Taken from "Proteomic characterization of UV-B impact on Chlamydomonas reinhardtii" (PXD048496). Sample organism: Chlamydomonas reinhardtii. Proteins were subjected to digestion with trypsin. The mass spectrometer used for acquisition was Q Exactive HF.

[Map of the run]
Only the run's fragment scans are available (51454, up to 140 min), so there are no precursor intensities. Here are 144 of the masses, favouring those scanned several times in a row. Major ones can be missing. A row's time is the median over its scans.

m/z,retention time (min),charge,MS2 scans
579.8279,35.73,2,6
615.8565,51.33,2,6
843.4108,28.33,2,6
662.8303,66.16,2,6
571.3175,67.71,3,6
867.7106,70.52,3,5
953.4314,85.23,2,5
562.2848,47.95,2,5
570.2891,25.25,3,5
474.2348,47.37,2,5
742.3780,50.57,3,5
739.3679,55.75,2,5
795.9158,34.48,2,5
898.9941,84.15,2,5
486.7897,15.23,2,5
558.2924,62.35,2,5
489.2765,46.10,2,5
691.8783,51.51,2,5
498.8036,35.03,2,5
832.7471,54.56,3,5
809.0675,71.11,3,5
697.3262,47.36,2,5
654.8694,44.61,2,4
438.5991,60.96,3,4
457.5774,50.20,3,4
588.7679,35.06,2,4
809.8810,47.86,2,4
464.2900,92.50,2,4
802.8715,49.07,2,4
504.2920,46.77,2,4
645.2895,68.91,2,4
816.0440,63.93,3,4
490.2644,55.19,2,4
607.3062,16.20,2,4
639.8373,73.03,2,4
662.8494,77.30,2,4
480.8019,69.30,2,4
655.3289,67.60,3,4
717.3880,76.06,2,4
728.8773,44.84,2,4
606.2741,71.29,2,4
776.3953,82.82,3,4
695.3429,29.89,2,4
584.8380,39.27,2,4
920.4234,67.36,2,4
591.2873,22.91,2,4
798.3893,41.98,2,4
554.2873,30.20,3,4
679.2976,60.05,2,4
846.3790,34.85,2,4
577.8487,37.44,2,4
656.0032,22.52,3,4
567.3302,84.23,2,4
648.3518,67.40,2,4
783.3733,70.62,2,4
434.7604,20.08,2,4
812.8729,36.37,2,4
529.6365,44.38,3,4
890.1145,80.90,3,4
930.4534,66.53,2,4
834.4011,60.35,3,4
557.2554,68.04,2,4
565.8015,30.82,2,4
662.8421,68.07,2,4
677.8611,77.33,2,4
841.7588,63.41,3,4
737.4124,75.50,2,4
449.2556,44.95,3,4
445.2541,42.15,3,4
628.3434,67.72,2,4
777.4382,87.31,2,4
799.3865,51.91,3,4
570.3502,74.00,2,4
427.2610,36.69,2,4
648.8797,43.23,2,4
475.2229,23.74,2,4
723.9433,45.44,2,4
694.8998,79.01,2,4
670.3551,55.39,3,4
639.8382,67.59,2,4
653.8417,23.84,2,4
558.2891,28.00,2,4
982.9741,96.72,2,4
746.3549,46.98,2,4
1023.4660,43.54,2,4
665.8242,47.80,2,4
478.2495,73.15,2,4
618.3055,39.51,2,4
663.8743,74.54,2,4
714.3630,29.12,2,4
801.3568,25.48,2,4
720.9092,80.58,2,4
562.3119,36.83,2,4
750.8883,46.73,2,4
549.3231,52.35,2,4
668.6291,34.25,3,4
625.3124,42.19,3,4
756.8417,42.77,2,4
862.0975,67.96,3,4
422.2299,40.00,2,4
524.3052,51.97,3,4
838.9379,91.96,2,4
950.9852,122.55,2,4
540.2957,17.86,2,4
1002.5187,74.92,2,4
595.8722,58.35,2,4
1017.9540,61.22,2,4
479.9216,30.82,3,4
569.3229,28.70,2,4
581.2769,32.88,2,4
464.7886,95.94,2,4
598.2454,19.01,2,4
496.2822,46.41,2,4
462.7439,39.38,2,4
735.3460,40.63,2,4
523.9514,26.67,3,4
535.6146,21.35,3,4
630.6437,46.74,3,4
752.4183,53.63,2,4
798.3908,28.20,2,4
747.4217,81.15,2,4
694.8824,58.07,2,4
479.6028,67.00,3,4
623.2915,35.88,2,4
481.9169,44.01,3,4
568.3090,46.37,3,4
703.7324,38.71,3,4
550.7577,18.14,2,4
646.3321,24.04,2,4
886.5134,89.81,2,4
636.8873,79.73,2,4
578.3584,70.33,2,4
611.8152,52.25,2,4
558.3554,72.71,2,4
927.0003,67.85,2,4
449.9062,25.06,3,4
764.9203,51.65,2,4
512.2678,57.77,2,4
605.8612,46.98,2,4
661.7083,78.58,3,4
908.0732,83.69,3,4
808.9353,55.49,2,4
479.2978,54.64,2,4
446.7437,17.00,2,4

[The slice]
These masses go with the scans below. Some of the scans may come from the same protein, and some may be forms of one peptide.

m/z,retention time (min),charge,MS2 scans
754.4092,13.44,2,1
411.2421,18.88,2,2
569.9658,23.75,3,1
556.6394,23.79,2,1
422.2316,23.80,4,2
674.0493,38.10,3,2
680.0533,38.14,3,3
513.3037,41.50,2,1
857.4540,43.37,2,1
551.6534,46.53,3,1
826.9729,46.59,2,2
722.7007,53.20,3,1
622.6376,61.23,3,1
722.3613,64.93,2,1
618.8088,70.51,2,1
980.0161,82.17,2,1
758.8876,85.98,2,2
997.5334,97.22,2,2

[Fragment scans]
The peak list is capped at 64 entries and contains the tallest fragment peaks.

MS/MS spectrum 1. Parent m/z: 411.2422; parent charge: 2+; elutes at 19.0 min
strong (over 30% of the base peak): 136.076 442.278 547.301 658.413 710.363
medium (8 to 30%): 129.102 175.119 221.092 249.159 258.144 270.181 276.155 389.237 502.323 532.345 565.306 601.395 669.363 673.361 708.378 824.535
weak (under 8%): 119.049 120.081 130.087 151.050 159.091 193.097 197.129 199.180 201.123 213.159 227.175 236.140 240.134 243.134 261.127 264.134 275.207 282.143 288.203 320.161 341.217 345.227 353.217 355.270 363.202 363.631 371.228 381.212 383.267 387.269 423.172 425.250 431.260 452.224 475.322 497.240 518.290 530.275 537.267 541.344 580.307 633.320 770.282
Peptide matches:
1. YGVLIEK: 0.99
From: thioredoxin-dependent peroxiredoxin (CHLRE_17g743897v5, A0A2K3CRX7)
Ions assigned: y1-H2O at 129.102; y1-NH3 at 130.087; Imm-Y at 136.076; a2 at 193.097; b2 at 221.092; y2-H2O at 258.144; internal GVL at 270.181; y2 at 276.155; b3 at 320.161; y3-H2O at 371.228; internal GVLI at 383.267; y3 at 389.237; y4 at 502.323; y5 at 601.395; y6 at 658.413

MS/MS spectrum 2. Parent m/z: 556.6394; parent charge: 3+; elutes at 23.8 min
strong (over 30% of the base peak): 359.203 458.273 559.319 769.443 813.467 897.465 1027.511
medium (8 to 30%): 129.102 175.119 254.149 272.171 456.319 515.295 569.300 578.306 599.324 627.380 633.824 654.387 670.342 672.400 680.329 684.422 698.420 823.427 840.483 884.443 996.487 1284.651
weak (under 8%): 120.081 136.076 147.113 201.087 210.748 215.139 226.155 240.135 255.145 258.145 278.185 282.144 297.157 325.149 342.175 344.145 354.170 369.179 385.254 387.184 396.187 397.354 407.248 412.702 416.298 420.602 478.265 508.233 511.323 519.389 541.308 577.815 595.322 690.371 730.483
Peptide matches:
1. GTLLEKEE[Dehydrated]NITVSPR: 0.55
2. GTLLEKE[Dehydrated]ENITVSPR: 0.15
3. GT[Dehydrated]LLEKEENITVSPR: 0.10
4. GTLLE[Dehydrated]KEENITVSPR: 0.05
Localization is not certain.
From: Photosystem I reaction center subunit III, chloroplastic (PSAF, P12356)
Ions assigned (best match): y1 at 175.119; internal TL at 215.139; internal EK-H2O at 240.135; b3-H2O at 254.149; y2-NH3 at 255.145; internal EK at 258.145; y2 at 272.171; y3-NH3 at 342.175; y3 at 359.203; internal KEE[Dehydrated] at 369.179; internal EKE at 387.184; y4 at 458.273; y5-H2O at 541.308; y5 at 559.319; y10-NH3²⁺ at 569.300; y10²⁺ at 577.815; y11-NH3²⁺ at 633.824; y6-H2O at 654.387; y6 at 672.400; y12-NH3²⁺ at 690.371; y8 at 897.465; b9 at 996.487

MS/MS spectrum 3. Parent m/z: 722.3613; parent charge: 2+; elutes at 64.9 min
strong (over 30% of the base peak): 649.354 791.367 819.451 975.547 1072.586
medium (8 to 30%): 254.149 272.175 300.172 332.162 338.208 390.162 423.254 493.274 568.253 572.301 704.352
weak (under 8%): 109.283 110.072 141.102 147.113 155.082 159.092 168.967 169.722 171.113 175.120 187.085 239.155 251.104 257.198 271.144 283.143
Peptide matches: not identified

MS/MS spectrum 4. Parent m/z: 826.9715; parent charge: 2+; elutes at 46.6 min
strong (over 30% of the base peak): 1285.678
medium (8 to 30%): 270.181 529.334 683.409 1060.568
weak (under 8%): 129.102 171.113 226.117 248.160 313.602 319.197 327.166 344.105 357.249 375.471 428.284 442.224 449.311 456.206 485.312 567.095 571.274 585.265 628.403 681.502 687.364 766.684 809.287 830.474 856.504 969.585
Peptide matches:
1. PTDKEIIIDVPLATK: 0.90
From: Photosystem I reaction center subunit III, chloroplastic (PSAF, P12356)
Ions assigned: y1-H2O at 129.102; a2 at 171.113; y2 at 248.160; y3 at 319.197; b4 at 442.224; y9²⁺ at 485.312; y5 at 529.334; b5 at 571.274; y6 at 628.403; y8 at 856.504; y9 at 969.585

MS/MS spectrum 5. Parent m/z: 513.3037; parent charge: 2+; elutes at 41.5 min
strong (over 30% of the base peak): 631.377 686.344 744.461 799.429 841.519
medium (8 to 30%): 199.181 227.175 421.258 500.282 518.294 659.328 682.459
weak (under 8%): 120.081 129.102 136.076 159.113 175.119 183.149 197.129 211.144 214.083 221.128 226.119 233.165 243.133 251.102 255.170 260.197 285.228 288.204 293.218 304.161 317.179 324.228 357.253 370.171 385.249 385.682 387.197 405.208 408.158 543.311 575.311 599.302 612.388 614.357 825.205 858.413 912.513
Peptide matches:
1. LLLGEIPDR: 0.99
From: Uncharacterized protein (CHLRE_06g275650v5, A8HVA6)
Ions assigned: y1 at 175.119; internal IP-CO at 183.149; a2 at 199.181; internal IP at 211.144; b2 at 227.175; internal EI at 243.133; y3-NH3 at 370.171; y3 at 387.197; y4 at 500.282; y6 at 686.344; y7 at 799.429; y8 at 912.513

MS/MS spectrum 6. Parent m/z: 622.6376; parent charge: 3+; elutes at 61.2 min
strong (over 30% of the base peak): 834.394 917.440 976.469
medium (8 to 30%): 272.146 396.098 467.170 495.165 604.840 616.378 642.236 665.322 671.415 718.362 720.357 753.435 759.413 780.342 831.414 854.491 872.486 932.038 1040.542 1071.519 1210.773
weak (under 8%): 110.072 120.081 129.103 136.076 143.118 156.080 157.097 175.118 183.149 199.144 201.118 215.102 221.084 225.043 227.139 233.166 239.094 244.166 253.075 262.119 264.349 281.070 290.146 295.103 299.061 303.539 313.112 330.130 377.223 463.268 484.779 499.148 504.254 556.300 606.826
Peptide matches:
1. C[Pyro-carbamidomethyl]HDVFLADATHNLITR: 0.75
From: Uncharacterized protein (CHLRE_06g275650v5, A8HVA6), if the peptide is right
Ions assigned: Imm-H at 110.072; Imm-F at 120.081; y1 at 175.118; a2 at 253.075; b2 at 281.070; y6²⁺ at 377.223; b3 at 396.098; y8²⁺ at 463.268; a4 at 467.170; b4 at 495.165; y10²⁺ at 556.300; y5 at 616.378; b5 at 642.236; y6 at 753.435; y7 at 854.491; y9 at 1040.542

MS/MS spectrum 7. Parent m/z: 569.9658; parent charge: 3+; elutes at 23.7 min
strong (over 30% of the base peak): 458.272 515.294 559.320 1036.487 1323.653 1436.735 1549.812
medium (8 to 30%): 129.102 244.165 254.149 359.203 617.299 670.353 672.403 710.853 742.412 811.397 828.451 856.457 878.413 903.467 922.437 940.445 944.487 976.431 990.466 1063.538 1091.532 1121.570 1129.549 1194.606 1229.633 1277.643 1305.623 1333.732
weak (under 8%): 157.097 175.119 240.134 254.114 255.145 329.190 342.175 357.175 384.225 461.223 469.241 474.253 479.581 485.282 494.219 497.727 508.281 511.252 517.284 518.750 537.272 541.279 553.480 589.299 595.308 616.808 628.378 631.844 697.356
Peptide matches:
1. GTLLEKEENITVSPR with a sodium ion in place of a proton (+21.982 Da); the site is not settled: 0.90
From: Photosystem I reaction center subunit III, chloroplastic (PSAF, P12356)
Ions assigned: y1 at 175.119; a3 at 244.165; b3-H2O at 254.149; y2-NH3 at 255.145; y3-NH3 at 342.175; y3 at 359.203; y4 at 458.272; y8²⁺ at 469.241; y12³⁺ at 479.581; b9²⁺ at 518.750; y5 at 559.320; y10-NH3²⁺ at 589.299; b11-H2O²⁺ at 616.808; b11-NH3²⁺ at 617.299; y6 at 672.403; b8 at 922.437; b9 at 1036.487; y10 at 1194.606; y11-H2O at 1305.623; y11 at 1323.653; b13 at 1436.735; y13 at 1549.812

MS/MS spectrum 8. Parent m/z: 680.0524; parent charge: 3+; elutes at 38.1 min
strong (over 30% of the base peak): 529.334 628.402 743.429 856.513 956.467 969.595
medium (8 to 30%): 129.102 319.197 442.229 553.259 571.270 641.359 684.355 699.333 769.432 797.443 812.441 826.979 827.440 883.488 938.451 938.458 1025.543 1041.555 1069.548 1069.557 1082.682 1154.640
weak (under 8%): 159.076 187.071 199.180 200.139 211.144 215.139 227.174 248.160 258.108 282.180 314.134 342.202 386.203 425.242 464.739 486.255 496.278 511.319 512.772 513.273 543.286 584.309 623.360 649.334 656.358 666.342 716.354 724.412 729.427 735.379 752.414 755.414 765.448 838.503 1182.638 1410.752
Compared with scan 4, this peptide measures about 385.21 Da heavier. The peaks in common include scan 4's y2, y3, y5, y6, y8 and y9. Moved by the same mass: that scan's b5 to 956.467 (b9 here).
Peptide matches:
1. GEAKPTDKEIIIDVPLATK: 0.99
From: Photosystem I reaction center subunit III, chloroplastic (PSAF, P12356)
Ions assigned: y1-H2O at 129.102; a2 at 159.076; b2 at 187.071; internal II-CO at 199.180; internal AK at 200.139; internal PL at 211.144; internal II at 227.174; y2 at 248.160; b3 at 258.108; internal PLA at 282.180; internal PTD at 314.134; y3 at 319.197; internal IID at 342.202; b4 at 386.203; internal IDVP at 425.242; internal KPTD at 442.229; internal DKEI at 486.255; y5-H2O at 511.319; y5 at 529.334; internal PTDKE at 571.270; b6 at 584.309; y6 at 628.402; internal PTDKEI at 684.355; b7 at 699.333; y7 at 743.429; b14²⁺ at 755.414; y15²⁺ at 826.979; y8-H2O at 838.503; y8 at 856.513; b9-H2O at 938.458; b9 at 956.467; y9 at 969.595; a10 at 1041.555; b10 at 1069.548; y10 at 1082.682; a11 at 1154.640; b11 at 1182.638; b13 at 1410.752

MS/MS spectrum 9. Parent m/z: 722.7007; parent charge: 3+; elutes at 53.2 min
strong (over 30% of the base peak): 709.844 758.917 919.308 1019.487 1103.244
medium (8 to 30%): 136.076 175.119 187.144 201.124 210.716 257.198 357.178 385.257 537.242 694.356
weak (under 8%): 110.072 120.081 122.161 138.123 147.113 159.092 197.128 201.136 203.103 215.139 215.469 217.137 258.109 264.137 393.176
Peptide matches:
1. TIQLEYAEAKDC[Carbamidomethyl]LQQSLR: 0.60
From: Uncharacterized protein (CHLRE_06g275650v5, A8HVA6), if the peptide is right
Ions assigned: Imm-Y at 136.076; y1 at 175.119; a2 at 187.144; b2-H2O at 197.128; b2 at 215.139; y12²⁺ at 709.844; b9 at 1019.487

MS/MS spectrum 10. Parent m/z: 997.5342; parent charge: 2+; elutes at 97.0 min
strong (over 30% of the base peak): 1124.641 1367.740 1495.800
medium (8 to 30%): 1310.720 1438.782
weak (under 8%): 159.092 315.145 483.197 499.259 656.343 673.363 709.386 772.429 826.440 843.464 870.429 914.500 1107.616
Peptide matches:
1. LAWQGAGWPLAAVQELQR: 0.99
From: Photosystem I reaction center subunit III, chloroplastic (PSAF, P12356)
Ions assigned: Imm-W at 159.092; internal WQ at 315.145; y5 at 673.363; y6 at 772.429; y7-NH3 at 826.440; y7 at 843.464; b8 at 870.429; y8 at 914.500; y10-NH3 at 1107.616; y10 at 1124.641; y11 at 1310.720; y12 at 1367.740; y13 at 1438.782; y14 at 1495.800

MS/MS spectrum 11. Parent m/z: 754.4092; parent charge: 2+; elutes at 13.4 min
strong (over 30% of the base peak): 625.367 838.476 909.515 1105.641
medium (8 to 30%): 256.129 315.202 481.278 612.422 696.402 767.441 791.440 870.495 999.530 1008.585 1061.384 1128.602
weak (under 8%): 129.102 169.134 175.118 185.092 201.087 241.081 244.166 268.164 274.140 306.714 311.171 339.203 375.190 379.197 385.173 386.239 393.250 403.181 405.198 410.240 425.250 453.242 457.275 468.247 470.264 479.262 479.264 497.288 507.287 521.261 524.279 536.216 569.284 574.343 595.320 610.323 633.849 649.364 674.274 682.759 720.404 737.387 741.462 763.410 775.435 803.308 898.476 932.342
Peptide matches:
1. TTAEPVAAAAPAAAPAK: 0.99
From: Rubisco LSMT substrate-binding domain-containing protein (CHLRE_09g388500v5, A0A2K3DDP1)
Ions assigned: y1-H2O at 129.102; b2-H2O at 185.092; internal AE at 201.087; b3-H2O at 256.129; internal PVA at 268.164; b3 at 274.140; internal AAAP at 311.171; y3 at 315.202; internal PVAA at 339.203; a4 at 375.190; b4-H2O at 385.173; y4 at 386.239; b4 at 403.181; internal PVAAA at 410.240; y5 at 457.275; internal PAAAPA at 479.262; internal PVAAAA at 481.278; y7 at 625.367; y8 at 696.402; y9 at 767.441; y10 at 838.476; y11 at 909.515; y12 at 1008.585; y13 at 1105.641

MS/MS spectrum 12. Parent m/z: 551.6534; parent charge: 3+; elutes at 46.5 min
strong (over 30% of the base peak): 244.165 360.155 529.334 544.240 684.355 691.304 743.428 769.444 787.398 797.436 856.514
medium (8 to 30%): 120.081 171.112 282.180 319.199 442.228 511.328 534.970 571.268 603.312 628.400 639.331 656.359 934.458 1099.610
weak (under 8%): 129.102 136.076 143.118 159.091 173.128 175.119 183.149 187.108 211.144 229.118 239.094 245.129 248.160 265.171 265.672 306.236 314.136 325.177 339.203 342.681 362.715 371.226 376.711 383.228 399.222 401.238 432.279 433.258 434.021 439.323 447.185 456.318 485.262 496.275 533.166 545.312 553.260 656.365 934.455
Same neutral mass as scan 4, in a different charge state and at about the same time. The peaks in common include that scan's b4, b5, y2, y3, y5, y6 and y8.
Peptide matches:
1. PTDKEIIIDVPLATK: 0.99
From: Photosystem I reaction center subunit III, chloroplastic (PSAF, P12356)
Ions assigned: y1-H2O at 129.102; a2 at 171.112; internal PL-CO at 183.149; internal PL at 211.144; internal ID at 229.118; y2 at 248.160; y5²⁺ at 265.171; internal PLA at 282.180; b3 at 314.136; y3 at 319.199; b6²⁺ at 342.681; internal KEI at 371.226; internal PLAT at 383.228; b7²⁺ at 399.222; y4 at 432.279; b4 at 442.228; y5-H2O at 511.328; y5 at 529.334; b5-H2O at 553.260; b5 at 571.268; y6 at 628.400; a6 at 656.359; b6 at 684.355; y7 at 743.428; y14-H2O²⁺ at 769.444; b7 at 797.436; y8 at 856.514

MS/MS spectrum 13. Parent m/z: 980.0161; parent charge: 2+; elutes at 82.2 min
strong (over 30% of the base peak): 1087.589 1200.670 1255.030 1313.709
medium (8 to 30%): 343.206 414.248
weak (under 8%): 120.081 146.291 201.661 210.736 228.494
Peptide matches:
1. GGGGSTTQLLEQFGVLAPAR: 0.60
From: Rubisco LSMT substrate-binding domain-containing protein (CHLRE_09g388500v5, A0A2K3DDP1), if the peptide is right
Ions assigned: Imm-F at 120.081; y3 at 343.206; y4 at 414.248; y10 at 1087.589; y11 at 1200.670

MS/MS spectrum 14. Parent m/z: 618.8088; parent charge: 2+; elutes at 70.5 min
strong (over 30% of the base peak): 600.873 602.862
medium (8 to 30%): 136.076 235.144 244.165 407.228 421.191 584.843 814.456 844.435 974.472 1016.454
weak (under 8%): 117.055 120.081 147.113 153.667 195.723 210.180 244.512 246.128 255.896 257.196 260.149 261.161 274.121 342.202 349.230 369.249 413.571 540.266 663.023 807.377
Peptide matches:
1. YVC[Carbamidomethyl]LFFYPK: 0.99
From: thioredoxin-dependent peroxiredoxin (CHLRE_17g743897v5, A0A2K3CRX7)
Ions assigned: Imm-F at 120.081; Imm-Y at 136.076; y1 at 147.113; a2 at 235.144; y2 at 244.165; y3 at 407.228; internal C[Carbamidomethyl]LF at 421.191; y6 at 814.456; y7 at 974.472

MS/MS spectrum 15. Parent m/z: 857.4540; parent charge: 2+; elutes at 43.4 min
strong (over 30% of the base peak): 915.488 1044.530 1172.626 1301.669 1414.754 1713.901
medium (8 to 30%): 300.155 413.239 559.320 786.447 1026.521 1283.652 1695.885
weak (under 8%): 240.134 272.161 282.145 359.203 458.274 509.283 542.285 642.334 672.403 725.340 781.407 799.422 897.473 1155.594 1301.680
Relative to scan 7, this peptide measures about 6.02 Da heavier. The peaks in common include scan 7's y3, y4, y5 and y6.
Peptide matches:
1. [Formyl]-GTLLEKEENITVSPR: 0.85
From: Photosystem I reaction center subunit III, chloroplastic (PSAF, P12356)
Ions assigned: a3 at 272.161; b3-H2O at 282.145; b3 at 300.155; y3 at 359.203; b4 at 413.239; y4 at 458.274; b5 at 542.285; y5 at 559.320; y11-H2O²⁺ at 642.334; y6 at 672.403; b7-H2O at 781.407; y7 at 786.447; b7 at 799.422; y8-H2O at 897.473; y8 at 915.488; y9-H2O at 1026.521; y9 at 1044.530; b10 at 1155.594; y10 at 1172.626; y11-H2O at 1283.652; y11 at 1301.669; y12 at 1414.754; prec at 1713.901

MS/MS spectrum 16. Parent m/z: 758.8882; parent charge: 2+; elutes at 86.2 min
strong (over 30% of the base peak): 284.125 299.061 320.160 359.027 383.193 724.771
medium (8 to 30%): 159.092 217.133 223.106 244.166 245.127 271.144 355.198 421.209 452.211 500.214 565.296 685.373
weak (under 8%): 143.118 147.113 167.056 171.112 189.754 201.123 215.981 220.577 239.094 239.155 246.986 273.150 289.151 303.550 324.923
Peptide matches: no peptide assigned

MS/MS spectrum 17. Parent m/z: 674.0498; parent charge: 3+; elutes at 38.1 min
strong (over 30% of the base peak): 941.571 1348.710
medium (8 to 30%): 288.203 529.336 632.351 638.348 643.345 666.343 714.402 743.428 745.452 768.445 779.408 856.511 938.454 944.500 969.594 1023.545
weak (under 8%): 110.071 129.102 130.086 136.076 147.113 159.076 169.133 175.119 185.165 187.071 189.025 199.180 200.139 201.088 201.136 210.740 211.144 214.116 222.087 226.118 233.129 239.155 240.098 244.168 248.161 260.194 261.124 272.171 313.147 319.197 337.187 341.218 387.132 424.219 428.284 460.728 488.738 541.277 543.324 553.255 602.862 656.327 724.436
Peptide matches:
1. GEAKPTD[Dehydrated]KEIIIDVPLATK: 0.50
2. GE[Dehydrated]AKPTDKEIIIDVPLATK: 0.10
3. GEAKPT[Dehydrated]DKEIIIDVPLATK: 0.10
4. GEAKPTDKE[Dehydrated]IIIDVPLATK: 0.10
Localization is not certain.
From: Photosystem I reaction center subunit III, chloroplastic (PSAF, P12356)
Ions assigned (best match): y1-H2O at 129.102; y1-NH3 at 130.086; y1 at 147.113; a2 at 159.076; b2 at 187.071; b5-H2O²⁺ at 233.129; b3-H2O at 240.098; y2 at 248.161; y3 at 319.197; b9-H2O²⁺ at 460.728; y5 at 529.336; y7 at 743.428; y8 at 856.511; b9 at 938.454; y9 at 969.594

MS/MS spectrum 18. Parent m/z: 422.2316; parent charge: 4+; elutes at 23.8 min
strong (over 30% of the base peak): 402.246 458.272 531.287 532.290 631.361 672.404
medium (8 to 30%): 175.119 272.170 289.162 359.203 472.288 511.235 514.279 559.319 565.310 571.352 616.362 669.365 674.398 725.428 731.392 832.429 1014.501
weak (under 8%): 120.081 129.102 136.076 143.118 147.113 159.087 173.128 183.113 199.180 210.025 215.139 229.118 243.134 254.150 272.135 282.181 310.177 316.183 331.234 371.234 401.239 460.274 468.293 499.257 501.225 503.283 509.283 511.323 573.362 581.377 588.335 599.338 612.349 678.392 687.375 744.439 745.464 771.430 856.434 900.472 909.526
Against scan 7, this peptide measures about 21.98 Da lighter. Shared peaks include scan 7's y1, y3, y4, y5 and y6. Moved by the same mass: that scan's b8 to 900.472, b9 to 1014.501.
Peptide matches:
1. GTLLEKEENITVSPR: 0.99
From: Photosystem I reaction center subunit III, chloroplastic (PSAF, P12356)
Ions assigned: y1 at 175.119; b3-H2O at 254.150; y2 at 272.170; y3 at 359.203; internal ITVS at 401.239; y4 at 458.272; b5 at 514.279; y5 at 559.319; y6 at 672.404; b7 at 771.430; b8 at 900.472; b9 at 1014.501

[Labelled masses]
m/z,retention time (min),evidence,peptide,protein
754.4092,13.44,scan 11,TTAEPVAAAAPAAAPAK,Rubisco LSMT substrate-binding domain-containing protein (A0A2K3DDP1)
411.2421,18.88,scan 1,YGVLIEK,thioredoxin-dependent peroxiredoxin (A0A2K3CRX7)
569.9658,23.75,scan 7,"GTLLEKEENITVSPR, carrying a sodium ion in place of a proton (+21.982 Da) at an undetermined site",PSAF
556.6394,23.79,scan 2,GTLLEKEE[Dehydrated]NITVSPR (site uncertain),PSAF
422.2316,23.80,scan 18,GTLLEKEENITVSPR,PSAF
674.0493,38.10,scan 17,GEAKPTD[Dehydrated]KEIIIDVPLATK (site uncertain),PSAF
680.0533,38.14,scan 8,GEAKPTDKEIIIDVPLATK,PSAF
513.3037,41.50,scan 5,LLLGEIPDR,Uncharacterized protein (A8HVA6)
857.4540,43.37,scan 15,[Formyl]-GTLLEKEENITVSPR,PSAF
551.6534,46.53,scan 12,PTDKEIIIDVPLATK,PSAF
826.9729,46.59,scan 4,PTDKEIIIDVPLATK,PSAF
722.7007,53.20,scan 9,TIQLEYAEAKDC[Carbamidomethyl]LQQSLR (uncertain),"Uncharacterized protein (A8HVA6), if the peptide is right"
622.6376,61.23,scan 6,C[Pyro-carbamidomethyl]HDVFLADATHNLITR (uncertain),"Uncharacterized protein (A8HVA6), if the peptide is right"
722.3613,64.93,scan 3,unknown,-
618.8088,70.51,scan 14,YVC[Carbamidomethyl]LFFYPK,thioredoxin-dependent peroxiredoxin (A0A2K3CRX7)
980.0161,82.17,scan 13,GGGGSTTQLLEQFGVLAPAR (uncertain),"Rubisco LSMT substrate-binding domain-containing protein (A0A2K3DDP1), if the peptide is right"
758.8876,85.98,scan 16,unknown,-
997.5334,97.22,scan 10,LAWQGAGWPLAAVQELQR,PSAF

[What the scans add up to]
- Scans 1 and 14: 2 peptides of thioredoxin-dependent peroxiredoxin (CHLRE_17g743897v5, A0A2K3CRX7). These scans cover residues 108-116 and 186-192 of its 387 residues.
- Scans 2, 4, 7, 8, 10, 12, 15, 17 and 18: 4 peptides of Photosystem I reaction center subunit III, chloroplastic (PSAF, P12356). These scans cover residues 176-227 of its 227 residues.